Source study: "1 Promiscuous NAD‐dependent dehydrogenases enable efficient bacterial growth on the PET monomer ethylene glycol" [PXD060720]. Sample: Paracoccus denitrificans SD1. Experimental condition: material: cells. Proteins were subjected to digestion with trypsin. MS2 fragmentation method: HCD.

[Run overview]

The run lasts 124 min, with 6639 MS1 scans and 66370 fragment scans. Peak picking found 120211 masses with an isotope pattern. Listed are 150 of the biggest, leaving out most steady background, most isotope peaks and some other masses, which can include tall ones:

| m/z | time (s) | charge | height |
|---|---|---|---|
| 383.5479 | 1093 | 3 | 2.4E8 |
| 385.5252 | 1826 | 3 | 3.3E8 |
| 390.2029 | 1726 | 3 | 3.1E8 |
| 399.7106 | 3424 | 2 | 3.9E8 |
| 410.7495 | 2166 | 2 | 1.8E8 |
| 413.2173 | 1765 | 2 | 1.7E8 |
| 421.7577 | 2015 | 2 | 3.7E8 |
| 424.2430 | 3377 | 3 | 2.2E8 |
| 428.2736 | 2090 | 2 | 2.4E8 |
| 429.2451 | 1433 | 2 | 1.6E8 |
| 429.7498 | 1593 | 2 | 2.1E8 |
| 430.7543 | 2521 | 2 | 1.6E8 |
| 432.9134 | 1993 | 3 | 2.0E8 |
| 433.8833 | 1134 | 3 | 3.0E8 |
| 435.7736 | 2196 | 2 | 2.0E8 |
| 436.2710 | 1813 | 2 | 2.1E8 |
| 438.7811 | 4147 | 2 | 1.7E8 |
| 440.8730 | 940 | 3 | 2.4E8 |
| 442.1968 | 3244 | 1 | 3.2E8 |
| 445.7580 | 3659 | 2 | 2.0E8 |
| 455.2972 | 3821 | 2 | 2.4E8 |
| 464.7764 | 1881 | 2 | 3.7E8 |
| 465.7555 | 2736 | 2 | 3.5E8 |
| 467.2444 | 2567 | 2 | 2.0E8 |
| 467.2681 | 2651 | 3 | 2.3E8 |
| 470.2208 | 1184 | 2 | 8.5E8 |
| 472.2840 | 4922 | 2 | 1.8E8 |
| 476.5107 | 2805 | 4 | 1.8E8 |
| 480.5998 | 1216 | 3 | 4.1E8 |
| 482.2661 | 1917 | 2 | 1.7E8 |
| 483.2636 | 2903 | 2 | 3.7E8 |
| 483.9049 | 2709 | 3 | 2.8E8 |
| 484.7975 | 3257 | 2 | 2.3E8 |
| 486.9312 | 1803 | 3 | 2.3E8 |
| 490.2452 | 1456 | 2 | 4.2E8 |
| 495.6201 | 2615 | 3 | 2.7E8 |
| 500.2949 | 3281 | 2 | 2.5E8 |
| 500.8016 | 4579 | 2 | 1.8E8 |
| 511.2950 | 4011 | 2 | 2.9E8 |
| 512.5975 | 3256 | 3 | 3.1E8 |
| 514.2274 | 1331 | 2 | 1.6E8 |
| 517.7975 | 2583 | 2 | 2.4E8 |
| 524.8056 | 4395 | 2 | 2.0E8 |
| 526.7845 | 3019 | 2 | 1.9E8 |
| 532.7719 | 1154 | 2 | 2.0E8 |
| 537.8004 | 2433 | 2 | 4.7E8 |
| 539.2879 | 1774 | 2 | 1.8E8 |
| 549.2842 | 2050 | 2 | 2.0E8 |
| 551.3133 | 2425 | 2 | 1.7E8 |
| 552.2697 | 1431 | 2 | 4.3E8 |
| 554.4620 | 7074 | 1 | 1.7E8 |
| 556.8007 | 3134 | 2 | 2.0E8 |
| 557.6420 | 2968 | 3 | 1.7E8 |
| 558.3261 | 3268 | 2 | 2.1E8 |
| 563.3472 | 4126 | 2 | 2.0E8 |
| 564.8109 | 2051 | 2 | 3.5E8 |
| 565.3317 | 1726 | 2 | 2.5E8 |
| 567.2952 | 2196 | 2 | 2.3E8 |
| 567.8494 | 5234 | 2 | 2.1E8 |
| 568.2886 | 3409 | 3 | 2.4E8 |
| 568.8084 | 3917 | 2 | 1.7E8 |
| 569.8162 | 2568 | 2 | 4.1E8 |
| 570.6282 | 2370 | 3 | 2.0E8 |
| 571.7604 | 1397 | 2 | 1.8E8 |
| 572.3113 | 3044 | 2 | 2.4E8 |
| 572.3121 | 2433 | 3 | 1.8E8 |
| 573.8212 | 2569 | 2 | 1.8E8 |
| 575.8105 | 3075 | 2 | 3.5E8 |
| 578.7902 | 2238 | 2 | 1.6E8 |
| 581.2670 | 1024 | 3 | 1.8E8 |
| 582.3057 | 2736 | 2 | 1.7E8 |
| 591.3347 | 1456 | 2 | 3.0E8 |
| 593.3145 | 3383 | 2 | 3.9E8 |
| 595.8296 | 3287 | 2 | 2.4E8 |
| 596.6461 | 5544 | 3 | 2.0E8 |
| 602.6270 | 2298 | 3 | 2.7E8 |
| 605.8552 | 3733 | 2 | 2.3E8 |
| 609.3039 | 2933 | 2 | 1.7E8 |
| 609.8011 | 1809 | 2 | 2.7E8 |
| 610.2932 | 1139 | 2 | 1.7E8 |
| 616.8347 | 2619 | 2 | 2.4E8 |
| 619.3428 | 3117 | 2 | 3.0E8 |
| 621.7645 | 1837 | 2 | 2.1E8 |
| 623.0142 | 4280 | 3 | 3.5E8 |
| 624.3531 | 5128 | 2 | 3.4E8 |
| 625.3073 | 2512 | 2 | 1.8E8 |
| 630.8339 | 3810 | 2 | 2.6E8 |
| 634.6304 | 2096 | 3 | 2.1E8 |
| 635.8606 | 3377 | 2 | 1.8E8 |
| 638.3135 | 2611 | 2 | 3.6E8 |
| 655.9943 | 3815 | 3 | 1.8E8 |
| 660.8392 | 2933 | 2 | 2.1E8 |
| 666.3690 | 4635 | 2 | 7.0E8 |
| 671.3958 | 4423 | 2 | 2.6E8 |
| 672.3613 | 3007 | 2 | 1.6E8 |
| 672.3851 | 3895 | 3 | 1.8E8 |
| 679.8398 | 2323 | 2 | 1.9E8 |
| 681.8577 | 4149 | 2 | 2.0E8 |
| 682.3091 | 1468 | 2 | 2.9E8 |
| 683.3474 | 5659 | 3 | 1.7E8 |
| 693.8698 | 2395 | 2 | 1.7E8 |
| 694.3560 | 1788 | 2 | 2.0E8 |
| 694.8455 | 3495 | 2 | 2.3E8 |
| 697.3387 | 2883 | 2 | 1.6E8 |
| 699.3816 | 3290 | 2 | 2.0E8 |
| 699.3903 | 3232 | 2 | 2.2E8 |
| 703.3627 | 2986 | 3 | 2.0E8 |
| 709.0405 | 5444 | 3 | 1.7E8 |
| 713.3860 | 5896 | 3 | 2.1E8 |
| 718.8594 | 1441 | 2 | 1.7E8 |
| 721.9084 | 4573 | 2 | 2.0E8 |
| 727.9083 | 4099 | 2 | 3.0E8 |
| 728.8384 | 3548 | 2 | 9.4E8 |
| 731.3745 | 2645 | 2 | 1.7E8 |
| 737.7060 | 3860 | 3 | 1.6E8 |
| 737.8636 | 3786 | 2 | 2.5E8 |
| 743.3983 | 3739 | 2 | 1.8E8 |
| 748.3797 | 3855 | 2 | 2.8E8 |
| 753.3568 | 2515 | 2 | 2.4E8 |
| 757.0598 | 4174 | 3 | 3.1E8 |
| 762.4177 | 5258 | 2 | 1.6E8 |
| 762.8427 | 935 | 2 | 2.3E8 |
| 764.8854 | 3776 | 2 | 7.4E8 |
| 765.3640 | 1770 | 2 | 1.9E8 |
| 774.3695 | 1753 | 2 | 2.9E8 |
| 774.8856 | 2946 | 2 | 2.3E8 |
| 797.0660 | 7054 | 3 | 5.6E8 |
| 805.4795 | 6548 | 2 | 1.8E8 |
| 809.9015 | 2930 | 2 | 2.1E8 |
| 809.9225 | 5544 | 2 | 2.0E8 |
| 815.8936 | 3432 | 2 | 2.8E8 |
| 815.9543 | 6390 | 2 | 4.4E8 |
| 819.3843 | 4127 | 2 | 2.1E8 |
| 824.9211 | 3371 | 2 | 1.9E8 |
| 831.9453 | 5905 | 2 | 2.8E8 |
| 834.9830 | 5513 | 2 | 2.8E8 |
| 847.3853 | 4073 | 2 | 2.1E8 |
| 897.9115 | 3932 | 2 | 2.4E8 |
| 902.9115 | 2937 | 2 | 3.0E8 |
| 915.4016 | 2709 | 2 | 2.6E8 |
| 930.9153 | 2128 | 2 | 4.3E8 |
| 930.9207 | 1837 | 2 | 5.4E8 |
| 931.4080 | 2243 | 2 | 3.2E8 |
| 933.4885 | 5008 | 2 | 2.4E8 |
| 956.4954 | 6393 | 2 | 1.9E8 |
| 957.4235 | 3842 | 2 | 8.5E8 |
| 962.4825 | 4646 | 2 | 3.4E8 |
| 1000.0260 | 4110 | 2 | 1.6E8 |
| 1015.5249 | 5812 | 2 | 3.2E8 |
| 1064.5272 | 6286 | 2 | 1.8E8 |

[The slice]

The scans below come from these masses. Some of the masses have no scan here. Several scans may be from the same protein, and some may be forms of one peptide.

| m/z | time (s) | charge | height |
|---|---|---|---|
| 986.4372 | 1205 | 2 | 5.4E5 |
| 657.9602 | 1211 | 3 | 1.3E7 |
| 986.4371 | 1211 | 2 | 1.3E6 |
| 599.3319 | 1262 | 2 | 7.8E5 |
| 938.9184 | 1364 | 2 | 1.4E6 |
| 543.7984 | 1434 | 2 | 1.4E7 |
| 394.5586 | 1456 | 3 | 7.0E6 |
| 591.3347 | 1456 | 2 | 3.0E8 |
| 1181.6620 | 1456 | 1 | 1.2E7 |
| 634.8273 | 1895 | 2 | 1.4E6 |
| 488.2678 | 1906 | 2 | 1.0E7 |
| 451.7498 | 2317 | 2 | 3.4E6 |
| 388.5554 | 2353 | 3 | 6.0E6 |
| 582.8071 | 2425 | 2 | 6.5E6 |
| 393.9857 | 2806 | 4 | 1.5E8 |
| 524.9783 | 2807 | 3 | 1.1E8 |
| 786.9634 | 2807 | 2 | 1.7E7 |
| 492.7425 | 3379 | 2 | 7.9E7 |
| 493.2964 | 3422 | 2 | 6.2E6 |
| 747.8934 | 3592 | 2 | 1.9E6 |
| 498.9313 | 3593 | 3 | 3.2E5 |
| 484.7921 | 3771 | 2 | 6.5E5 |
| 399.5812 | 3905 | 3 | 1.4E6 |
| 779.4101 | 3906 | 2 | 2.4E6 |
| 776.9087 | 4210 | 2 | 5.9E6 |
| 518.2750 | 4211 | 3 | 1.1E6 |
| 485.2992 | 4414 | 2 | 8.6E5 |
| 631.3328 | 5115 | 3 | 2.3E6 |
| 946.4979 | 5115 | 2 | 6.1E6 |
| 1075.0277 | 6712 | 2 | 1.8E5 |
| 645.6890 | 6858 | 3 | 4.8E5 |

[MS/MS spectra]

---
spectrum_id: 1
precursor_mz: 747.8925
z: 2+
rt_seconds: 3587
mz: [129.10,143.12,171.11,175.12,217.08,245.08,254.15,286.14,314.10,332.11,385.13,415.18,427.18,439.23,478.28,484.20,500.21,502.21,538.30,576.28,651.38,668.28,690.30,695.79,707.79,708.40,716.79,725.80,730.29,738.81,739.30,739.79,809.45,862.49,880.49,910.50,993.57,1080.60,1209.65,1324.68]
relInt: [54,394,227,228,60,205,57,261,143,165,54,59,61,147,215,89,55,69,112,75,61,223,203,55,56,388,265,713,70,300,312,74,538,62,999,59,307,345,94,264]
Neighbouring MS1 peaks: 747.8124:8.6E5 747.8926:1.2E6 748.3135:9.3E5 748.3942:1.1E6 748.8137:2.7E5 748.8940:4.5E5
Peptide candidates:
#1 AVDESIATGLVTYR | confident
From: Outer membrane efflux protein (Pden_2411, A1B4Q5)
Fragment annotation: 143.12 a2; 171.11 b2; 175.12 y1; 217.08 internal-ES; 245.08 internal-DE; 286.14 b3; 314.10 internal-DES-H2O; 332.11 internal-DES; 415.18 b4; 439.23 y3; 484.20 b5-H2O; 502.21 b5; 538.30 y4; 651.38 y5; 708.40 y6; 809.45 y7; 880.49 y8; 993.57 y9; 1080.60 y10; 1209.65 y11; 1324.68 y12

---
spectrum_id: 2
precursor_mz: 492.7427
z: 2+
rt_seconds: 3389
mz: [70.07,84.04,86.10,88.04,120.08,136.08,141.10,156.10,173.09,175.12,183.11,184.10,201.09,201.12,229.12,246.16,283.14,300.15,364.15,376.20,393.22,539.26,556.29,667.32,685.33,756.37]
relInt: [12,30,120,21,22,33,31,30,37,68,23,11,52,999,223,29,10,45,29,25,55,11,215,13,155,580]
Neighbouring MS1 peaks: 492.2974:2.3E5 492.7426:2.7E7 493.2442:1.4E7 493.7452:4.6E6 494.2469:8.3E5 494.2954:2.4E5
Peptide candidates:
#1 DIAEYFAR | confident
From: Small ribosomal subunit protein uS9 (rpsI, A1B6B0)
Fragment annotation: 86.10 Imm-L/I; 88.04 a1; 120.08 Imm-F; 136.08 Imm-Y; 173.09 internal-AE-CO; 175.12 y1; 201.09 internal-AE; 201.12 a2; 229.12 b2; 246.16 y2; 300.15 b3; 364.15 internal-AEY; 376.20 y3-NH3; 393.22 y3; 539.26 y4-NH3; 556.29 y4; 667.32 y5-H2O; 685.33 y5; 756.37 y6

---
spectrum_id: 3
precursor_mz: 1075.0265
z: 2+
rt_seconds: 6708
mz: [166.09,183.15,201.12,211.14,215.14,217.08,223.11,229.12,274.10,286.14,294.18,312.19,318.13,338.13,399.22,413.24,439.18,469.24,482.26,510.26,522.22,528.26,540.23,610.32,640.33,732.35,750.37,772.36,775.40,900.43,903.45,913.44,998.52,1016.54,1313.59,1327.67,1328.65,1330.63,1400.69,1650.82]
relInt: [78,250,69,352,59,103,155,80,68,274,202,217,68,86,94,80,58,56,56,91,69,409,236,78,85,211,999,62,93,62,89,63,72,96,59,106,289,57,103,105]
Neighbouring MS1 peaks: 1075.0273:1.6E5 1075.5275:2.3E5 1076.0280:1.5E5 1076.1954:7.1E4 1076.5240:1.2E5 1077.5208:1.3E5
Peptide candidates:
#1 DLGLTQFQLYGYPLTTDGF | confident
From: Outer membrane efflux protein (Pden_2411, A1B4Q5)
Fragment annotation: 166.09 y1; 183.15 internal-PL-CO; 201.12 a2; 211.14 internal-PL; 215.14 internal-LT; 217.08 internal-TD; 223.11 y2; 229.12 b2; 274.10 internal-TDG; 286.14 b3; 294.18 internal-PLT-H2O; 312.19 internal-PLT; 318.13 internal-TTD; 338.13 y3; 399.22 b4; 413.24 internal-PLTT; 439.18 y4; 482.26 b5-H2O; 522.22 y5-H2O; 528.26 internal-PLTTD; 540.23 y5; 610.32 b6-H2O; 732.35 y7-H2O; 750.37 y7; 775.40 b7; 903.45 b8; 913.44 y8; 998.52 b9-H2O; 1016.54 b9

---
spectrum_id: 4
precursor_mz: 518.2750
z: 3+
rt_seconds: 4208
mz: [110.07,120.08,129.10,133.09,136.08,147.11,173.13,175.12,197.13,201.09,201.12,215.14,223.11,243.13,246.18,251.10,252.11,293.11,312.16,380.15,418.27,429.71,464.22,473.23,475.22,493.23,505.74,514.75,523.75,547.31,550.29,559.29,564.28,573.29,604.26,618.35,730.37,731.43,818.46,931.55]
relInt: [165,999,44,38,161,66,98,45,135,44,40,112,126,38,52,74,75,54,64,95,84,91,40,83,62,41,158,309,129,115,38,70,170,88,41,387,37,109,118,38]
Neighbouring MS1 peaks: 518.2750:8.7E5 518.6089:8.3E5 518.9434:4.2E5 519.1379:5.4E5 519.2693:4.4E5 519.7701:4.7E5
Peptide candidates:
#1 EISYELSIAEATVK | confident
From: Two component transcriptional regulator, LuxR family (Pden_2354, A1B4K0)
Fragment annotation: 129.10 y1-H2O; 136.08 Imm-Y; 147.11 y1; 201.12 y4-NH3^2+; 215.14 a2; 243.13 b2; 246.18 y2; 312.16 b3-H2O; 380.15 internal-SYE; 418.27 y4; 475.22 b4-H2O; 493.23 b4; 547.31 y5; 604.26 b5-H2O; 618.35 y6; 731.43 y7; 818.46 y8; 931.55 y9

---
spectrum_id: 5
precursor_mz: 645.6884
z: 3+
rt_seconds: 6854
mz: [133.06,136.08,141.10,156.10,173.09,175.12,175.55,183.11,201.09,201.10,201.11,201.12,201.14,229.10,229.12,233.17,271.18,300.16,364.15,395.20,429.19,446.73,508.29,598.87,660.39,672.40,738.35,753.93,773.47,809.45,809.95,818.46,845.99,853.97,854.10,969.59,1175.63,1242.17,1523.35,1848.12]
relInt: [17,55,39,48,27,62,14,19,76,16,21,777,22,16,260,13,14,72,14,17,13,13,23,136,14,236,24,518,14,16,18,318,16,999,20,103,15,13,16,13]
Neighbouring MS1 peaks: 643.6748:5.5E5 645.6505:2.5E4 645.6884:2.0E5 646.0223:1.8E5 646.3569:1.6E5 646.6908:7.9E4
Compared with scan 2, this peptide measures about 950.57 Da heavier. Shared peaks include scan 2's b2, b3 and y1.
Peptide candidates:
#1 DIAEYFARPVLQMILR | confident
From: Small ribosomal subunit protein uS9 (rpsI, A1B6B0)
Fragment annotation: 136.08 Imm-Y; 173.09 internal-AE-CO; 175.12 y1; 201.09 internal-AE; 201.12 a2; 229.12 b2; 271.18 y2-NH3; 300.16 b3; 429.19 b4; 598.87 y10^2+; 660.39 y5; 672.40 y11^2+; 753.93 y12^2+; 773.47 y6; 809.45 y13-H2O^2+; 809.95 y13-H2O^2+ 13C; 818.46 y13^2+; 853.97 y14^2+; 969.59 y8

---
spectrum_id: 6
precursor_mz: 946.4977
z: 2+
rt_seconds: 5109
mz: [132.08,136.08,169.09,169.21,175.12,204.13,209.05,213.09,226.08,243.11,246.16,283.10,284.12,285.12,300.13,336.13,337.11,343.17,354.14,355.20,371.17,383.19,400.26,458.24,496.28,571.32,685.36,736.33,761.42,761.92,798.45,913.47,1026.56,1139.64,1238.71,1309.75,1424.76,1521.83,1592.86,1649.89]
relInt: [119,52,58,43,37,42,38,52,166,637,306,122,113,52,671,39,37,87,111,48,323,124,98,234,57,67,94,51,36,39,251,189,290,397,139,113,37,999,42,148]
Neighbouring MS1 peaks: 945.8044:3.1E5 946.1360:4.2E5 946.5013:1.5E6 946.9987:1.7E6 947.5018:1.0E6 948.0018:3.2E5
Peptide candidates:
#1 NQGAPDAVILDLNLPDAR | confident
From: Two component transcriptional regulator, LuxR family (Pden_2354, A1B4K0)
Fragment annotation: 175.12 y1; 213.09 internal-PD; 226.08 b2-NH3; 243.11 b2; 246.16 y2; 283.10 b3-NH3; 284.12 internal-APD; 300.13 b3; 343.17 y3-H2O; 354.14 b4-NH3; 371.17 b4; 383.19 internal-PDAV; 458.24 y4; 496.28 internal-PDAVI; 571.32 y5; 685.36 y6; 736.33 b8-NH3; 761.42 y14^2+; 761.92 y14^2+ 13C; 798.45 y7; 913.47 y8; 1026.56 y9; 1139.64 y10; 1238.71 y11; 1309.75 y12; 1424.76 y13; 1521.83 y14; 1592.86 y15; 1649.89 y16

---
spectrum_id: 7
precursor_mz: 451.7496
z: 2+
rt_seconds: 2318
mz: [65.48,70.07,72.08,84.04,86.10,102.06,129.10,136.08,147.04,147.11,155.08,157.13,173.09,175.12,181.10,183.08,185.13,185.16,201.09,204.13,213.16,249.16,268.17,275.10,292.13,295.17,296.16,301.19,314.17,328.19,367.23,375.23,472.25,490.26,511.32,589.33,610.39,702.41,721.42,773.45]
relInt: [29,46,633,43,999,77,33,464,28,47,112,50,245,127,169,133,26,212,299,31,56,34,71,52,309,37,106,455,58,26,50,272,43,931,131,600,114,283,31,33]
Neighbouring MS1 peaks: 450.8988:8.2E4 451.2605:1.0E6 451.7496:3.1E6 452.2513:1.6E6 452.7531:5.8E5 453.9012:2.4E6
Peptide candidates:
#1 EALVDSLR | confident
From: Two component transcriptional regulator, LuxR family (Pden_2354, A1B4K0)
Fragment annotation: 72.08 Imm-V; 84.04 Imm-E-H2O; 86.10 Imm-L/I; 102.06 a1; 157.13 internal-AL-CO; 173.09 a2; 175.12 y1; 183.08 b2-H2O; 185.13 internal-AL; 185.16 internal-LV-CO; 201.09 b2; 213.16 internal-LV; 295.17 y5^2+; 296.16 b3-H2O; 314.17 b3; 328.19 internal-LVD; 375.23 y3; 472.25 y4-H2O; 490.26 y4; 589.33 y5; 702.41 y6; 773.45 y7

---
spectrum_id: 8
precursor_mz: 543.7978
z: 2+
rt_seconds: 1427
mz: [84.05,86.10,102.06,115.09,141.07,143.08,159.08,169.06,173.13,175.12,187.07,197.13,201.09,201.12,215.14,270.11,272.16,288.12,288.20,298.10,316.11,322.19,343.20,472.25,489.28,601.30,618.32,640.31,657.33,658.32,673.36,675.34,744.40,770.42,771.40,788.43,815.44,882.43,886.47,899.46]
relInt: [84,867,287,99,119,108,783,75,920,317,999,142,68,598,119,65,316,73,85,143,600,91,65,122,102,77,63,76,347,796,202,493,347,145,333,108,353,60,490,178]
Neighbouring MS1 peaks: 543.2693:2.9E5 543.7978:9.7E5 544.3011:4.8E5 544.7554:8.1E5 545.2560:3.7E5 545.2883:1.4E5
Peptide candidates:
#1 SLAAAQEQIR | confident
From: Two component transcriptional regulator, LuxR family (Pden_2354, A1B4K0)
Fragment annotation: 84.05 Imm-E-H2O; 86.10 Imm-L/I; 102.06 Imm-E; 115.09 internal-AA-CO; 143.08 internal-AA; 173.13 a2; 175.12 y1; 201.12 b2; 272.16 b3; 288.20 y2; 343.20 b4; 673.36 y5; 744.40 y6; 815.44 y7; 886.47 y8

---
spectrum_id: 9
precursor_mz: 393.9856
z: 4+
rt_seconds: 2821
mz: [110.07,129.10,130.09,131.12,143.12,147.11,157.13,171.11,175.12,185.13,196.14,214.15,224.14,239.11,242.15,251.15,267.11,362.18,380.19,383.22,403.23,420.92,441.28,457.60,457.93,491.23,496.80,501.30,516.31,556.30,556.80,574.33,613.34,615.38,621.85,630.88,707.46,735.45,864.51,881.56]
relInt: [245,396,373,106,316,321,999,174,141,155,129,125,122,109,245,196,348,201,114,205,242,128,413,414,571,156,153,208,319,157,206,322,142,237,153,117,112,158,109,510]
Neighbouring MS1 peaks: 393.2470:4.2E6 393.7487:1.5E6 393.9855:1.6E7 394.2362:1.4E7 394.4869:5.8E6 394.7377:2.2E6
Peptide candidates:
#1 ALQLHEPSLRPALK | confident
From: Small ribosomal subunit protein uS9 (rpsI, A1B6B0)
Fragment annotation: 110.07 Imm-H; 129.10 y1-H2O; 130.09 y1-NH3; 147.11 y1; 157.13 a2; 185.13 b2; 214.15 internal-LQ-CO; 239.11 internal-HE-CO; 242.15 internal-LQ; 251.15 internal-LH; 267.11 internal-HE; 362.18 internal-LHE-H2O; 380.19 internal-LHE; 383.22 y10^3+; 420.92 y11^3+; 441.28 y8^2+; 496.80 y9-H2O^2+; 501.30 y13^3+; 574.33 y10^2+; 613.34 b11-NH3^2+; 621.85 b11^2+; 630.88 y11^2+; 881.56 y8

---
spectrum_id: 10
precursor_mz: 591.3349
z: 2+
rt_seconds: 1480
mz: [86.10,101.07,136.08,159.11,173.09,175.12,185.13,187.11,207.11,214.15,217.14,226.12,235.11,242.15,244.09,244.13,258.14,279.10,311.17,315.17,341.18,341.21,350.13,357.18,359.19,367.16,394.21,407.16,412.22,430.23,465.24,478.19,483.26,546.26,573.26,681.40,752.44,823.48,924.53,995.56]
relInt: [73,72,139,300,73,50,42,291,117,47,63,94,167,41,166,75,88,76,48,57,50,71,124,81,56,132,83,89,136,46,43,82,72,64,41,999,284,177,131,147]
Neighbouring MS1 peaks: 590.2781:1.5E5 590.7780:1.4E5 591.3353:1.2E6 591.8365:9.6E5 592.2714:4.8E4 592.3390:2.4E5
Peptide candidates:
#1 SVATAAPAAAPVR | confident
From: Small ribosomal subunit protein uS9 (rpsI, A1B6B0)
Fragment annotation: 159.11 a2; 173.09 internal-AT; 175.12 y1; 187.11 b2; 226.12 internal-ATA-H2O; 244.13 internal-ATA; 258.14 b3; 311.17 internal-AAPA; 315.17 internal-ATAA; 341.21 y7^2+; 359.19 b4; 412.22 b5-H2O; 430.23 b5; 483.26 b6-H2O; 681.40 y7; 752.44 y8; 823.48 y9; 924.53 y10; 995.56 y11

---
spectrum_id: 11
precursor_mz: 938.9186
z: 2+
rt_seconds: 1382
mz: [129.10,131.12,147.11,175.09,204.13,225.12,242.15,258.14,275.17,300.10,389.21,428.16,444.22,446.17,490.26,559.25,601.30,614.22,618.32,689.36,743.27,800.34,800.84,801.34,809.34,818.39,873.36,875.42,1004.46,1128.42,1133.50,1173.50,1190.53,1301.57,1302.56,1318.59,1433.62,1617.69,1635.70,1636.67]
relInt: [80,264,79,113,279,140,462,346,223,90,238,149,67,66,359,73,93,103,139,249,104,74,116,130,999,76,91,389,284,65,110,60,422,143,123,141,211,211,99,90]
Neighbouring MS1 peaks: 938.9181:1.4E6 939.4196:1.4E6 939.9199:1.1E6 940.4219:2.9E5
Peptide candidates: no confident match

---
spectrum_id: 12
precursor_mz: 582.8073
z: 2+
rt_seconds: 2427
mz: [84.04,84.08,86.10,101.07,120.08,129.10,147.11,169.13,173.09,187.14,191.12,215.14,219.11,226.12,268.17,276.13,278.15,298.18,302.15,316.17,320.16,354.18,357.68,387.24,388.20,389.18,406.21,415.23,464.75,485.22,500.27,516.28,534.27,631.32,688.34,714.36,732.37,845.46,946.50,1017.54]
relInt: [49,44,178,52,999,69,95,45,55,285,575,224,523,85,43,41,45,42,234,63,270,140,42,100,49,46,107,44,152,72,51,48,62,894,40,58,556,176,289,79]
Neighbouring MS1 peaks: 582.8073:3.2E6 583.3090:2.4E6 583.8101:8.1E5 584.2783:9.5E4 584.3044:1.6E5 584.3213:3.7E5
Peptide candidates:
#1 FATLTPQQMK | confident
From: Two component transcriptional regulator, LuxR family (Pden_2354, A1B4K0)
Fragment annotation: 84.04 Imm-Q-NH3; 84.08 Imm-K-NH3; 86.10 Imm-L/I; 101.07 Imm-Q; 120.08 Imm-F; 129.10 y1-H2O; 147.11 y1; 173.09 internal-AT; 187.14 internal-TL-CO; 191.12 a2; 215.14 internal-TL; 219.11 b2; 226.12 internal-PQ; 278.15 y2; 302.15 b3-H2O; 316.17 y5^2+; 320.16 b3; 354.18 internal-PQQ; 357.68 y6-H2O^2+; 388.20 y3-H2O; 389.18 y3-NH3; 406.21 y3; 415.23 b4-H2O; 464.75 y8-H2O^2+; 485.22 internal-PQQM; 500.27 y9-H2O^2+; 516.28 b5-H2O; 534.27 y4; 631.32 y5; 714.36 y6-H2O; 732.37 y6; 845.46 y7; 946.50 y8; 1017.54 y9

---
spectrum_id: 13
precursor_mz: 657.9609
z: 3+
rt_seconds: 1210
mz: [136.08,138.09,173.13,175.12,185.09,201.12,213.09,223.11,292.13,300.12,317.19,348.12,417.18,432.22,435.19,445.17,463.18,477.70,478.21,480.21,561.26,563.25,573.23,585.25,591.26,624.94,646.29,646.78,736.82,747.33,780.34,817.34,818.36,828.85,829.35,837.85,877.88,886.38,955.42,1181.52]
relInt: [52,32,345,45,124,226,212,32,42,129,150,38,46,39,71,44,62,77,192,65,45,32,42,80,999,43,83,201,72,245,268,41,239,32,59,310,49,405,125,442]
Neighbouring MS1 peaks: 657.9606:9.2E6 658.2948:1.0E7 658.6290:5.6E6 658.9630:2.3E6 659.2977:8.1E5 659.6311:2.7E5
Peptide candidates:
#1 VTPDSYQPEHAGEEDAAR | confident
From: Two component transcriptional regulator, LuxR family (Pden_2354, A1B4K0)
Fragment annotation: 136.08 Imm-Y; 173.13 a2; 175.12 y1; 185.09 internal-PD-CO; 201.12 b2; 213.09 internal-PD; 292.13 internal-YQ; 300.12 internal-PDS; 317.19 y3; 432.22 y4; 463.18 internal-PDSY; 478.21 y9^2+; 561.26 y5; 591.26 y11^2+; 624.94 y17^3+; 646.29 y12-H2O^2+; 646.78 y12-NH3^2+; 736.82 y13^2+; 747.33 y7; 780.34 y14^2+; 818.36 y8; 828.85 y15-H2O^2+; 829.35 y15-NH3^2+; 837.85 y15^2+; 886.38 y16^2+; 955.42 y9; 1181.52 y11

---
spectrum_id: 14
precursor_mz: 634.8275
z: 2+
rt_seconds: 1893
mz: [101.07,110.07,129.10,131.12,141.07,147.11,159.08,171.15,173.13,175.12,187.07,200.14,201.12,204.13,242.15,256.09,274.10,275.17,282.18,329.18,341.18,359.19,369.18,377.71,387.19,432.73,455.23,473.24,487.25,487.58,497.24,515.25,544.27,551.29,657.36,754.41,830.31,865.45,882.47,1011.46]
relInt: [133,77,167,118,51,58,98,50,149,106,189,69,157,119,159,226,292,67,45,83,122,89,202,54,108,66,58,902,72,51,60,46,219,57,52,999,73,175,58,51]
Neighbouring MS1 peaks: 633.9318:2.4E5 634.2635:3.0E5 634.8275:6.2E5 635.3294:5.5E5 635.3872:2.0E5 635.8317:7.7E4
Peptide candidates:
#1 GESLQPLAPGDGK | confident
From: Outer membrane efflux protein (Pden_2411, A1B4Q5)
Fragment annotation: 101.07 Imm-Q; 129.10 y1-H2O; 147.11 y1; 159.08 a2; 173.13 internal-SL-CO; 187.07 b2; 201.12 internal-SL; 204.13 y2; 242.15 internal-LQ; 256.09 b3-H2O; 274.10 b3; 282.18 internal-PLA; 329.18 y7^2+; 359.19 a4; 369.18 b4-H2O; 377.71 y8^2+; 387.19 b4; 432.73 y9-H2O^2+; 455.23 y5-H2O; 473.24 y5; 497.24 b5-H2O; 515.25 b5; 544.27 y6; 551.29 internal-PLAPGD; 657.36 y7; 754.41 y8; 865.45 y9-NH3; 882.47 y9

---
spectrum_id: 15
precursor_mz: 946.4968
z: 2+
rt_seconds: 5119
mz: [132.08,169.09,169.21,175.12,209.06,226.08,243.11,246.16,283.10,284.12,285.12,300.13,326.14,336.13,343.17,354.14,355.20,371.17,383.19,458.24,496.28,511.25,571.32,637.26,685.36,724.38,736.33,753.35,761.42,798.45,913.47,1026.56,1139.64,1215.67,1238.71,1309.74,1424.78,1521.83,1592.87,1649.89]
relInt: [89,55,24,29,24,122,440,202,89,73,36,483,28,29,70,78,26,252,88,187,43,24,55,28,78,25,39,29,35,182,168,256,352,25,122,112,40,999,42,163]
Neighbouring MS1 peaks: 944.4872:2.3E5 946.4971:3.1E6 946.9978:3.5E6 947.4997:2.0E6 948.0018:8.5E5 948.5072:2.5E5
Same precursor as scan 6 and at about the same time. The peaks in common include scan 6's y10, y11, y12, y13, y14, y14^2+, y15 and y16.
Peptide candidates:
#1 NQGAPDAVILDLNLPDAR | confident
From: Two component transcriptional regulator, LuxR family (Pden_2354, A1B4K0)
Fragment annotation: 175.12 y1; 226.08 b2-NH3; 243.11 b2; 246.16 y2; 283.10 b3-NH3; 284.12 internal-APD; 300.13 b3; 343.17 y3-H2O; 354.14 b4-NH3; 371.17 b4; 383.19 internal-PDAV; 458.24 y4; 496.28 internal-PDAVI; 571.32 y5; 637.26 b7-NH3; 685.36 y6; 736.33 b8-NH3; 753.35 b8; 761.42 y14^2+; 798.45 y7; 913.47 y8; 1026.56 y9; 1139.64 y10; 1238.71 y11; 1309.74 y12; 1424.78 y13; 1521.83 y14; 1592.87 y15; 1649.89 y16

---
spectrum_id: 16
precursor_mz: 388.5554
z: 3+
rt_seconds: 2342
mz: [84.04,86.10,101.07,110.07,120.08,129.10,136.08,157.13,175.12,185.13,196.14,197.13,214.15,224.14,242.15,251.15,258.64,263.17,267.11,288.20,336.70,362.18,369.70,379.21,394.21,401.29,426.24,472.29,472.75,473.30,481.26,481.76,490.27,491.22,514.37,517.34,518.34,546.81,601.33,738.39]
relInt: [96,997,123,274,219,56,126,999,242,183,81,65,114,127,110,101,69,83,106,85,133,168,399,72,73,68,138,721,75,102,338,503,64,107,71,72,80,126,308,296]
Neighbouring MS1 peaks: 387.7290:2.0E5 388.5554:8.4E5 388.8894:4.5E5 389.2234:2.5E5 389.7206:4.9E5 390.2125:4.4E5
Relative to scan 9, the neutral mass is about 409.27 Da lighter. The peaks in common include scan 9's b2. Shifted by that mass, divided by the ion's charge: scan 9's y8 to 472.29 (y4 here), y10^2+ to 369.70 (y6^2+ here), y11^2+ to 426.24 (y7^2+ here).
Peptide candidates:
#1 ALQLHEPSLR | confident
From: Small ribosomal subunit protein uS9 (rpsI, A1B6B0)
Fragment annotation: 84.04 Imm-E-H2O; 86.10 Imm-L/I; 101.07 Imm-Q; 110.07 Imm-H; 157.13 a2; 175.12 y1; 185.13 b2; 214.15 internal-LQ-CO; 242.15 internal-LQ; 251.15 internal-LH; 267.11 internal-HE; 288.20 y2; 369.70 y6^2+; 379.21 internal-QLH; 426.24 y7^2+; 472.29 y4; 481.26 y8-H2O^2+; 481.76 y8-NH3^2+; 546.81 y9^2+; 601.33 y5; 738.39 y6

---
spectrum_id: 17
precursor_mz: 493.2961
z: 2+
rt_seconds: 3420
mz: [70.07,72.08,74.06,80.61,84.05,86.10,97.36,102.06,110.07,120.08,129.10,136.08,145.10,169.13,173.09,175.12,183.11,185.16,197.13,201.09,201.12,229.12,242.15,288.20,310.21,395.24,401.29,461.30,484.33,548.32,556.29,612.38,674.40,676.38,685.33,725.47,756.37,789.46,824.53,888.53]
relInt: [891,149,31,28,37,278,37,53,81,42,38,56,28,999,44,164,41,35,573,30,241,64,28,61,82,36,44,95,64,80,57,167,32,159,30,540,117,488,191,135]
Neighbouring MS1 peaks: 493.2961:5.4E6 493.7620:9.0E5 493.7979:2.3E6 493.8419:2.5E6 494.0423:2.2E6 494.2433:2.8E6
Peptide candidates:
#1 PVLQM[Oxidation]ILR | confident
From: Small ribosomal subunit protein uS9 (rpsI, A1B6B0)
Fragment annotation: 70.07 Imm-P; 72.08 Imm-V; 84.05 Imm-Q-NH3; 86.10 Imm-L/I; 169.13 a2; 175.12 y1; 197.13 b2; 242.15 internal-LQ; 288.20 y2; 310.21 b3; 395.24 y6^2+; 401.29 y3; 461.30 precursor-CH4SO^2+; 484.33 y4-CH4SO; 548.32 y4; 612.38 y5-CH4SO; 676.38 y5; 725.47 y6-CH4SO; 789.46 y6; 824.53 y7-CH4SO; 888.53 y7

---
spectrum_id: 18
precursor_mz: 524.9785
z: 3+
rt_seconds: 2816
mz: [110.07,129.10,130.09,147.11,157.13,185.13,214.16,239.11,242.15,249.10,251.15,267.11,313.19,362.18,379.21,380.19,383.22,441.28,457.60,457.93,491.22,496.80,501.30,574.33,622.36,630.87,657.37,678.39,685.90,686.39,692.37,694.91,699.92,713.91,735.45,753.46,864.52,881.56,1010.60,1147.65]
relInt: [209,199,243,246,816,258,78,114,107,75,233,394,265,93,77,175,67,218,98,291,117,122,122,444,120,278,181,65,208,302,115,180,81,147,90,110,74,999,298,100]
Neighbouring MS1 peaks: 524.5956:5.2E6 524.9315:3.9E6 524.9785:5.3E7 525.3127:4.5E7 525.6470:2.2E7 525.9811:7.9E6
Same neutral mass as scan 9, at another charge and at about the same time. The peaks in common include scan 9's b2, y1, y8, y8^2+, y10^2+, y11^2+ and y13^3+.
Peptide candidates:
#1 ALQLHEPSLRPALK | confident
From: Small ribosomal subunit protein uS9 (rpsI, A1B6B0)
Fragment annotation: 110.07 Imm-H; 129.10 y1-H2O; 130.09 y1-NH3; 147.11 y1; 157.13 a2; 185.13 b2; 214.16 internal-LQ-CO; 239.11 internal-HE-CO; 242.15 internal-LQ; 249.10 internal-HE-H2O; 251.15 internal-LH; 267.11 internal-HE; 313.19 b3; 362.18 internal-LHE-H2O; 379.21 internal-QLH; 380.19 internal-LHE; 441.28 y8^2+; 496.80 y9-H2O^2+; 501.30 y13^3+; 574.33 y10^2+; 622.36 y11-NH3^2+; 630.87 y11^2+; 657.37 b12^2+; 685.90 y12-H2O^2+; 686.39 y12-NH3^2+; 692.37 b6; 694.91 y12^2+; 713.91 b13^2+; 881.56 y8; 1010.60 y9; 1147.65 y10

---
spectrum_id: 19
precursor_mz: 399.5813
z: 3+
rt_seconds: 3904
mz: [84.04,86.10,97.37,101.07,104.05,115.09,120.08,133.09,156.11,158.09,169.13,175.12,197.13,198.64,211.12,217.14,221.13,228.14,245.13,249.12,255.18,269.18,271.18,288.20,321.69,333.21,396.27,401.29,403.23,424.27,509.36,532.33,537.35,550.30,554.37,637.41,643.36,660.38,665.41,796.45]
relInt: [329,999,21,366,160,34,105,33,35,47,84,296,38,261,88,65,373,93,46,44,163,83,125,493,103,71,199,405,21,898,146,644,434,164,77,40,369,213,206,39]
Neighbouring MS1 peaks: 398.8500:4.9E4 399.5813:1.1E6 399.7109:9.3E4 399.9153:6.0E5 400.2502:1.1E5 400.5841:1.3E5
Against scan 17, the neutral mass is about 211.14 Da heavier. The peaks in common include that scan's y1, y2 and y3.
Peptide candidates:
#1 ARPVLQMILR | confident
From: Small ribosomal subunit protein uS9 (rpsI, A1B6B0)
Fragment annotation: 84.04 Imm-Q-NH3; 86.10 Imm-L/I; 101.07 Imm-Q; 104.05 Imm-M; 158.09 y1-NH3; 169.13 internal-PV-CO; 175.12 y1; 197.13 internal-PV; 211.12 b2-NH3; 217.14 internal-MI-CO; 228.14 b2; 245.13 internal-MI; 269.18 b5^2+; 271.18 y2-NH3; 288.20 y2; 333.21 b6^2+; 396.27 a4; 401.29 y3; 424.27 b4; 509.36 a5; 532.33 y4; 537.35 b5; 637.41 a6; 643.36 y5-NH3; 660.38 y5; 665.41 b6; 796.45 b7

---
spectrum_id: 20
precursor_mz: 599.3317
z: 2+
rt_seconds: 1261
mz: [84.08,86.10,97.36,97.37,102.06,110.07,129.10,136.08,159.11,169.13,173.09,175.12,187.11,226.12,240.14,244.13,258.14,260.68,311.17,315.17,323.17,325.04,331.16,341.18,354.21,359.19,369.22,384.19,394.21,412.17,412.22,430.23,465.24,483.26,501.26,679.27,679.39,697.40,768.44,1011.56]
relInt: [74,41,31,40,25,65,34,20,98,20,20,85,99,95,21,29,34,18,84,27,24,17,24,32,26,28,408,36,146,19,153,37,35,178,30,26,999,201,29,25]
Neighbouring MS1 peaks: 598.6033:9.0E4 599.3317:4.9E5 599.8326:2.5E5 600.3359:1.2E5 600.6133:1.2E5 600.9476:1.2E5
Against scan 10, the neutral mass is about 15.99 Da heavier. The peaks in common include scan 10's b2, b3, b4, b5 and y1. Shifted by that mass: scan 10's y7 to 697.40, y8 to 768.44, y11 to 1011.56.
Peptide candidates:
#1 SVATAAP[Oxidation]AAAPVR | leaning
#2 SVATAAPAAAP[Oxidation]VR | doubtful
From: Small ribosomal subunit protein uS9 (rpsI, A1B6B0), if the peptide is right
Fragment annotation, assuming the first: 159.11 a2; 175.12 y1; 187.11 b2; 226.12 internal-ATA-H2O; 240.14 b3-H2O; 244.13 internal-ATA; 258.14 b3; 311.17 internal-AAAP; 315.17 internal-ATAA; 341.18 b4-H2O; 354.21 y3-NH3; 359.19 b4; 412.22 b5-H2O; 430.23 b5; 483.26 b6-H2O; 501.26 b6; 697.40 y7; 768.44 y8; 1011.56 y11

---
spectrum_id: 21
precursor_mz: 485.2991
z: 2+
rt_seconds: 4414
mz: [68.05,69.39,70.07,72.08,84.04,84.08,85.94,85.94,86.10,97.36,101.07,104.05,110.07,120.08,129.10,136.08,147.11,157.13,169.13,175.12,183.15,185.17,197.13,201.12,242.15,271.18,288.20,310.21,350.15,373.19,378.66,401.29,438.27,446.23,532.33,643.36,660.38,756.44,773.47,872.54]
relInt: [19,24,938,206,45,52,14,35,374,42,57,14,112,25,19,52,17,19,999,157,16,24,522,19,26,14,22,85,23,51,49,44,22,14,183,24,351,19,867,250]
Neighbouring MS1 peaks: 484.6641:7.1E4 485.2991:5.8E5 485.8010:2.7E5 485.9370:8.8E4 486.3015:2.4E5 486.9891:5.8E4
Relative to scan 17, the neutral mass is about 15.99 Da lighter. Recurring here: scan 17's b2, b3, y1, y2 and y3. Moved by the same mass: that scan's y4 to 532.33, y5 to 660.38, y6 to 773.47, y7 to 872.54.
Peptide candidates:
#1 PVLQMILR | confident
From: Small ribosomal subunit protein uS9 (rpsI, A1B6B0)
Fragment annotation: 70.07 Imm-P; 72.08 Imm-V; 84.04 Imm-Q-NH3; 86.10 Imm-L/I; 101.07 Imm-Q; 104.05 Imm-M; 169.13 a2; 175.12 y1; 197.13 b2; 242.15 internal-LQ; 271.18 y2-NH3; 288.20 y2; 310.21 b3; 373.19 internal-LQM; 401.29 y3; 438.27 b4; 532.33 y4; 643.36 y5-NH3; 660.38 y5; 756.44 y6-NH3; 773.47 y6; 872.54 y7

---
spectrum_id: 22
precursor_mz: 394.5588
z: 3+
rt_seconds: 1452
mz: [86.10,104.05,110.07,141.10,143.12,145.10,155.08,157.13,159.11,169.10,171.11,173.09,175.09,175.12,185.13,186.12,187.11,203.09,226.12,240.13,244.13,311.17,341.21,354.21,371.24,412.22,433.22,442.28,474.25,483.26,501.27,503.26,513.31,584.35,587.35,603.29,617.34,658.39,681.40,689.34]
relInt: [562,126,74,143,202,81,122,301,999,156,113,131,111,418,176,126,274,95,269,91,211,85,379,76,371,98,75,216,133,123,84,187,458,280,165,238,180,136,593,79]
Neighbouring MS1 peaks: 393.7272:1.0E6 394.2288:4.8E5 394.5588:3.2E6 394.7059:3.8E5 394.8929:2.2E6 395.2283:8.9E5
Same neutral mass as scan 10, at another charge and at about the same time. The peaks in common include scan 10's b2, y1, y7 and y7^2+.
Peptide candidates:
#1 SVATAAPAAAPVR | confident
From: Small ribosomal subunit protein uS9 (rpsI, A1B6B0)
Fragment annotation: 143.12 internal-VA-CO; 145.10 internal-AT-CO; 155.08 internal-AT-H2O; 159.11 a2; 169.10 b2-H2O; 171.11 internal-VA; 173.09 internal-AT; 175.12 y1; 186.12 y3^2+; 187.11 b2; 226.12 internal-ATA-H2O; 240.13 b3-H2O; 244.13 internal-ATA; 311.17 internal-AAPA; 341.21 y7^2+; 354.21 y3-NH3; 371.24 y3; 412.22 b5-H2O; 442.28 y4; 483.26 b6-H2O; 501.27 b6; 513.31 y5; 584.35 y6; 681.40 y7

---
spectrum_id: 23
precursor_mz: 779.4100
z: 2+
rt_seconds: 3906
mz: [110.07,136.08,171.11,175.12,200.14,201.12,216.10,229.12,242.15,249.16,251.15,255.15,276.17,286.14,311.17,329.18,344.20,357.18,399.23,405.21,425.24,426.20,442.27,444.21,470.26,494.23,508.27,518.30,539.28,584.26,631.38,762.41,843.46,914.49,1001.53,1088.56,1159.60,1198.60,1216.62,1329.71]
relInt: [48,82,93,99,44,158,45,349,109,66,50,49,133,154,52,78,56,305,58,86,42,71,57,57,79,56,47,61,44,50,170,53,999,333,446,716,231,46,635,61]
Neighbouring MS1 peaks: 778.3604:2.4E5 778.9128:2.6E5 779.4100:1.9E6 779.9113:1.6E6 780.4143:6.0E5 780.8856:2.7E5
Peptide candidates:
#1 IDIGASSAPDLLETR | confident
From: Outer membrane efflux protein (Pden_2411, A1B4Q5)
Fragment annotation: 171.11 internal-IG; 175.12 y1; 201.12 a2; 216.10 internal-GAS; 229.12 b2; 242.15 internal-IGA; 276.17 y2; 286.14 internal-DIG; 329.18 internal-IGAS; 357.18 internal-DIGA; 399.23 b4; 405.21 y3; 442.27 a5; 470.26 b5; 518.30 y4; 539.28 b6-H2O; 631.38 y5; 843.46 y7; 914.49 y8; 1001.53 y9; 1088.56 y10; 1159.60 y11; 1198.60 y12-H2O; 1216.62 y12; 1329.71 y13

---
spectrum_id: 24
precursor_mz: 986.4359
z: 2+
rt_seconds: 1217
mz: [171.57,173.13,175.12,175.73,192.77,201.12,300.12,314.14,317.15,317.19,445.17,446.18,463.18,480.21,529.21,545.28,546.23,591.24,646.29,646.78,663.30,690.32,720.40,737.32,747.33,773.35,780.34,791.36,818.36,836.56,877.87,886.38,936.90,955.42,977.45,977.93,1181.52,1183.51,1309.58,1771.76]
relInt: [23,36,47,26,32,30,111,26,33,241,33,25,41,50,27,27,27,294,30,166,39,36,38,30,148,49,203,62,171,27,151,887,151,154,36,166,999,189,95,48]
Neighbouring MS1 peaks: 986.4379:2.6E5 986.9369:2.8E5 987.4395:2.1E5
Same neutral mass as scan 13, at another charge and at about the same time. The peaks in common include scan 13's y1, y3, y7, y8, y9, y11, y14^2+ and y16^2+.
Peptide candidates:
#1 VTPDSYQPEHAGEEDAAR | confident
From: Two component transcriptional regulator, LuxR family (Pden_2354, A1B4K0)
Fragment annotation: 173.13 a2; 175.12 y1; 201.12 b2; 300.12 internal-PDS; 314.14 internal-TPD; 317.19 y3; 463.18 internal-PDSY; 591.24 internal-PDSYQ; 646.29 y12-H2O^2+; 646.78 y12-NH3^2+; 663.30 b6; 690.32 y6; 747.33 y7; 773.35 b7-H2O; 780.34 y14^2+; 791.36 b7; 818.36 y8; 877.87 y16-NH3^2+; 886.38 y16^2+; 936.90 y17^2+; 955.42 y9; 977.45 precursor-H2O^2+; 977.93 precursor-NH3^2+; 1181.52 y11; 1309.58 y12; 1771.76 y16

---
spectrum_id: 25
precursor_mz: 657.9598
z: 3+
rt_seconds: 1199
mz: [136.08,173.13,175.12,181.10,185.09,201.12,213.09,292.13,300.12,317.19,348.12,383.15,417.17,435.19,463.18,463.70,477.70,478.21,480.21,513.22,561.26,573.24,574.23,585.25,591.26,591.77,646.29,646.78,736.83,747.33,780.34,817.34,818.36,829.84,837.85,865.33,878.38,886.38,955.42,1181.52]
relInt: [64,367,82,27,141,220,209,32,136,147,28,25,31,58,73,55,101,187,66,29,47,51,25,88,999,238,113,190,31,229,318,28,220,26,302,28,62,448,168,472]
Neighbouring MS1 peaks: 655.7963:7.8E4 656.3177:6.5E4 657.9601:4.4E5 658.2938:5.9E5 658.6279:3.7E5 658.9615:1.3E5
The same neutral mass as scan 24, in a different charge state and at about the same time. The peaks in common include that scan's y1, y3, y7, y8, y9, y11, y14^2+ and y16^2+.
Peptide candidates:
#1 VTPDSYQPEHAGEEDAAR | confident
From: Two component transcriptional regulator, LuxR family (Pden_2354, A1B4K0)
Fragment annotation: 136.08 Imm-Y; 173.13 a2; 175.12 y1; 185.09 internal-PD-CO; 201.12 b2; 213.09 internal-PD; 292.13 internal-YQ; 300.12 internal-PDS; 317.19 y3; 463.18 internal-PDSY; 478.21 y9^2+; 561.26 y5; 591.26 y11^2+; 646.29 y12-H2O^2+; 646.78 y12-NH3^2+; 736.83 y13^2+; 747.33 y7; 780.34 y14^2+; 818.36 y8; 837.85 y15^2+; 886.38 y16^2+; 955.42 y9; 1181.52 y11

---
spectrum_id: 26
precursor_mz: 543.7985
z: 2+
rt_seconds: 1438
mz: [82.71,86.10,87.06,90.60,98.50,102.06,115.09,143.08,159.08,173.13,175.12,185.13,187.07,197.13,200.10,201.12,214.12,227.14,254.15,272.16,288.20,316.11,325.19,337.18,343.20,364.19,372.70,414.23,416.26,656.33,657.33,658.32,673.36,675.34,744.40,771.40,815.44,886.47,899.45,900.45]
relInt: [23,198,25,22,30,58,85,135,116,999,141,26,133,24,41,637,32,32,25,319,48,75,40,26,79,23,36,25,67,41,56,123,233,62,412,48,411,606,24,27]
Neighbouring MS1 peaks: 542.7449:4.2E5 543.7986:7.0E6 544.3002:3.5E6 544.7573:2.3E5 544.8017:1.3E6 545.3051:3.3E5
Same precursor as scan 8 and at about the same time. Shared peaks include that scan's b3, b4, y1, y2, y5, y6, y7 and y8.
Peptide candidates:
#1 SLAAAQEQIR | confident
From: Two component transcriptional regulator, LuxR family (Pden_2354, A1B4K0)
Fragment annotation: 86.10 Imm-L/I; 102.06 Imm-E; 115.09 internal-AA-CO; 143.08 internal-AA; 173.13 a2; 175.12 y1; 185.13 internal-LA; 200.10 internal-AQ; 201.12 b2; 214.12 internal-AAA; 254.15 b3-H2O; 272.16 b3; 288.20 y2; 325.19 b4-H2O; 337.18 y5^2+; 343.20 b4; 364.19 y6-NH3^2+; 372.70 y6^2+; 414.23 b5; 416.26 y3; 656.33 y5-NH3; 673.36 y5; 744.40 y6; 815.44 y7; 886.47 y8

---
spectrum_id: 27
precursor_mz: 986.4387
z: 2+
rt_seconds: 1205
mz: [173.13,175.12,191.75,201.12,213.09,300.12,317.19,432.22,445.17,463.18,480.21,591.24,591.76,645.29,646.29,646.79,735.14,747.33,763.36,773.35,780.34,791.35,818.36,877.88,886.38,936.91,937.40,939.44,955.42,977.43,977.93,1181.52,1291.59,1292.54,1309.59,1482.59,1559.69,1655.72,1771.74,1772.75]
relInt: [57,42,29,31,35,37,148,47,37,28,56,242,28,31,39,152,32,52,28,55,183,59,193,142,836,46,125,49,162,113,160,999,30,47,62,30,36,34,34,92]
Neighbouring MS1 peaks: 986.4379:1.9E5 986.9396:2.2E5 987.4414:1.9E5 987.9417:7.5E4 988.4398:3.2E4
The same neutral mass as scan 13, at another charge and at about the same time. Shared peaks include that scan's y3, y4, y7, y8, y9, y11, y14^2+ and y16^2+.
Peptide candidates:
#1 VTPDSYQPEHAGEEDAAR | confident
From: Two component transcriptional regulator, LuxR family (Pden_2354, A1B4K0)
Fragment annotation: 173.13 a2; 175.12 y1; 201.12 b2; 213.09 internal-PD; 300.12 internal-PDS; 317.19 y3; 432.22 y4; 463.18 internal-PDSY; 591.24 internal-PDSYQ; 645.29 b6-H2O; 646.29 y12-H2O^2+; 646.79 y12-NH3^2+; 747.33 y7; 773.35 b7-H2O; 780.34 y14^2+; 791.35 b7; 818.36 y8; 877.88 y16-NH3^2+; 886.38 y16^2+; 936.91 y17^2+; 937.40 y9-H2O; 955.42 y9; 977.43 precursor-H2O^2+; 977.93 precursor-NH3^2+; 1181.52 y11; 1292.54 y12-NH3; 1309.59 y12; 1559.69 y14; 1771.74 y16

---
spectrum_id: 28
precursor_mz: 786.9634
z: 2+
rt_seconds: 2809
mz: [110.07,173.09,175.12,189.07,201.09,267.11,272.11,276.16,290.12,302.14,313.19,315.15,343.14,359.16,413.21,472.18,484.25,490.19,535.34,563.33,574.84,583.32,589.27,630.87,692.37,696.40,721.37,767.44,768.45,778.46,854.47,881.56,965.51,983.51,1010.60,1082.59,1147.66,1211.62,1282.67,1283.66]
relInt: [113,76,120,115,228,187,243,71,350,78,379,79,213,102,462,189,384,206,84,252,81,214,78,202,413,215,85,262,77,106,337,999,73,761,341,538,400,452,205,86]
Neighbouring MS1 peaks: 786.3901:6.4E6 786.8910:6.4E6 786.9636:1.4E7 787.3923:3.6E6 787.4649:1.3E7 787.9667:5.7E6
The same neutral mass as scan 18, in a different charge state and at about the same time. Shared peaks include that scan's b3, b6, y8, y9, y10 and y11^2+.
Peptide candidates:
#1 ALQLHEPSLRPALK | fairly confident
From: Small ribosomal subunit protein uS9 (rpsI, A1B6B0)
Fragment annotation: 110.07 Imm-H; 313.19 b3; 535.34 a5; 563.33 b5; 630.87 y11^2+; 692.37 b6; 778.46 precursor-NH3^2+; 881.56 y8; 1010.60 y9; 1147.66 y10

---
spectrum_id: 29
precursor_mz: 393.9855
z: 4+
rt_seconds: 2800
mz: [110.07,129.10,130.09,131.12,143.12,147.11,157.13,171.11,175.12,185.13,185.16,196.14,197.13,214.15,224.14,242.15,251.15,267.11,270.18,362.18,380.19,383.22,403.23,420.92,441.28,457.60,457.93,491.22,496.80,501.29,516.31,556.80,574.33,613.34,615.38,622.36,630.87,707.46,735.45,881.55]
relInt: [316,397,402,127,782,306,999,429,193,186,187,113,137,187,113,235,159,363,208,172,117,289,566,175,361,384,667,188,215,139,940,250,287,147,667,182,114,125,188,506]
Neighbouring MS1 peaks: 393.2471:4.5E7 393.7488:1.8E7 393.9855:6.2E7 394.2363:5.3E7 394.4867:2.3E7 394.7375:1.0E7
The same precursor as scan 9 and at about the same time. Recurring here: that scan's b2, y1, y8, y8^2+, y10^2+, y10^3+, y11^2+ and y11^3+.
Peptide candidates:
#1 ALQLHEPSLRPALK | fairly confident
From: Small ribosomal subunit protein uS9 (rpsI, A1B6B0)
Fragment annotation: 110.07 Imm-H; 129.10 y1-H2O; 130.09 y1-NH3; 147.11 y1; 157.13 a2; 185.13 b2; 362.18 internal-LHE-H2O; 380.19 internal-LHE; 383.22 y10^3+; 420.92 y11^3+; 441.28 y8^2+; 496.80 y9-H2O^2+; 574.33 y10^2+; 613.34 b11-NH3^2+; 622.36 y11-NH3^2+; 630.87 y11^2+; 881.55 y8
Probable second peptide in the scan: GLVLIDR, charge 2, m/z 393.25; its peaks: 171.11 b2; 175.12 y1; 270.18 b3; 403.23 y3; 516.31 y4; 615.38 y5

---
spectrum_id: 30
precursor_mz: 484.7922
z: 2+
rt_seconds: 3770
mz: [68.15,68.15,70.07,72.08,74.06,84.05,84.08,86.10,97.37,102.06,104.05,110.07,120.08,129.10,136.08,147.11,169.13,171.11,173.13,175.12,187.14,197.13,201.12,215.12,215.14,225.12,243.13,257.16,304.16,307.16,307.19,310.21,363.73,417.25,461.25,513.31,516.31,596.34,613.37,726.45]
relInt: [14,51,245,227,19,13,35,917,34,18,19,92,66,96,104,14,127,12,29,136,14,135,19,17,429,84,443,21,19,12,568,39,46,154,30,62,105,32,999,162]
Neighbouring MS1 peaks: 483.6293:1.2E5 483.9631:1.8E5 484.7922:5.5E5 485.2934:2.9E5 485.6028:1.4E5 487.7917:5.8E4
Peptide candidates:
#1 ELLPVLER | confident
From: Aldehyde dehydrogenase (Pden_4865, A1BBN1)
Fragment annotation: 70.07 Imm-P; 72.08 Imm-V; 84.05 Imm-E-H2O; 86.10 Imm-L/I; 102.06 a1; 169.13 internal-PV-CO; 175.12 y1; 197.13 internal-PV; 215.14 a2; 225.12 b2-H2O; 243.13 b2; 304.16 y2; 307.19 y5^2+; 310.21 internal-LPV; 363.73 y6^2+; 417.25 y3; 516.31 y4; 596.34 y5-NH3; 613.37 y5; 726.45 y6

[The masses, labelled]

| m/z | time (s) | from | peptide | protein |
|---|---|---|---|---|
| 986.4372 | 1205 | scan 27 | VTPDSYQPEHAGEEDAAR | Two component transcriptional regulator, LuxR family (A1B4K0) |
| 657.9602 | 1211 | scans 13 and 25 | VTPDSYQPEHAGEEDAAR | Two component transcriptional regulator, LuxR family (A1B4K0) |
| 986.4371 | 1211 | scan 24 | VTPDSYQPEHAGEEDAAR | Two component transcriptional regulator, LuxR family (A1B4K0) |
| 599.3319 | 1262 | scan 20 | SVATAAP[Oxidation]AAAPVR (uncertain) | rpsI, if the peptide is right |
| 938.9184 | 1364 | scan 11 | unassigned | - |
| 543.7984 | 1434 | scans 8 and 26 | SLAAAQEQIR | Two component transcriptional regulator, LuxR family (A1B4K0) |
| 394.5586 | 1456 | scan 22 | SVATAAPAAAPVR | rpsI |
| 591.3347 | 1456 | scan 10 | SVATAAPAAAPVR | rpsI |
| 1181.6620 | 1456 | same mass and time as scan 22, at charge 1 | SVATAAPAAAPVR | rpsI |
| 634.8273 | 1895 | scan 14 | GESLQPLAPGDGK | Outer membrane efflux protein (A1B4Q5) |
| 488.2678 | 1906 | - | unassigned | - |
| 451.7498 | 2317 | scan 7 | EALVDSLR | Two component transcriptional regulator, LuxR family (A1B4K0) |
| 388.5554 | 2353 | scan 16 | ALQLHEPSLR | rpsI |
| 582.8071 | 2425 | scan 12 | FATLTPQQMK | Two component transcriptional regulator, LuxR family (A1B4K0) |
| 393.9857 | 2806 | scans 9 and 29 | ALQLHEPSLRPALK | rpsI |
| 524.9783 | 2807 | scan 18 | ALQLHEPSLRPALK | rpsI |
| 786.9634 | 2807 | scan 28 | ALQLHEPSLRPALK | rpsI |
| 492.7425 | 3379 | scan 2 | DIAEYFAR | rpsI |
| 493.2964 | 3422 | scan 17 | PVLQM[Oxidation]ILR | rpsI |
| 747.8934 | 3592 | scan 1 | AVDESIATGLVTYR | Outer membrane efflux protein (A1B4Q5) |
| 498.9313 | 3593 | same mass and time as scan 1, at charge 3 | AVDESIATGLVTYR | Outer membrane efflux protein (A1B4Q5) |
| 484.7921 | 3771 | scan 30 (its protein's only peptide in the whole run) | ELLPVLER | Aldehyde dehydrogenase (A1BBN1) (rests on one peptide) |
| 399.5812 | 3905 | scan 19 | ARPVLQMILR | rpsI |
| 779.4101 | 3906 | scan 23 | IDIGASSAPDLLETR | Outer membrane efflux protein (A1B4Q5) |
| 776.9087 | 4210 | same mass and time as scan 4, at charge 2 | EISYELSIAEATVK | Two component transcriptional regulator, LuxR family (A1B4K0) |
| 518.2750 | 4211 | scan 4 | EISYELSIAEATVK | Two component transcriptional regulator, LuxR family (A1B4K0) |
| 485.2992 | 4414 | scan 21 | PVLQMILR | rpsI |
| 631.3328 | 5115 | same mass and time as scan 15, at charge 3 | NQGAPDAVILDLNLPDAR | Two component transcriptional regulator, LuxR family (A1B4K0) |
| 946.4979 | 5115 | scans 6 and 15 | NQGAPDAVILDLNLPDAR | Two component transcriptional regulator, LuxR family (A1B4K0) |
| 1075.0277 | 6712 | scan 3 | DLGLTQFQLYGYPLTTDGF | Outer membrane efflux protein (A1B4Q5) |
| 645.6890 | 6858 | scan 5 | DIAEYFARPVLQMILR | rpsI |

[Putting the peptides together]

- Scans 1, 3, 14 and 23: 4 peptides of Outer membrane efflux protein (Pden_2411, A1B4Q5). These scans cover residues 53-65, 159-172, 202-216 and 440-458 of its 458 residues.
- Scans 2, 5, 9, 10, 16, 17, 18, 19, 21, 22, 28 and 29: 7 peptides of Small ribosomal subunit protein uS9 (rpsI, A1B6B0). These scans cover residues 13-25, 63-78 and 115-128 of its 159 residues. Scan 20 may belong here too.
- Scans 4, 6, 7, 8, 12, 13, 15, 24, 25, 26 and 27: 6 peptides of Two component transcriptional regulator, LuxR family (Pden_2354, A1B4K0). These scans cover residues 56-83, 131-138, 146-163, 170-179 and 192-205 of its 236 residues.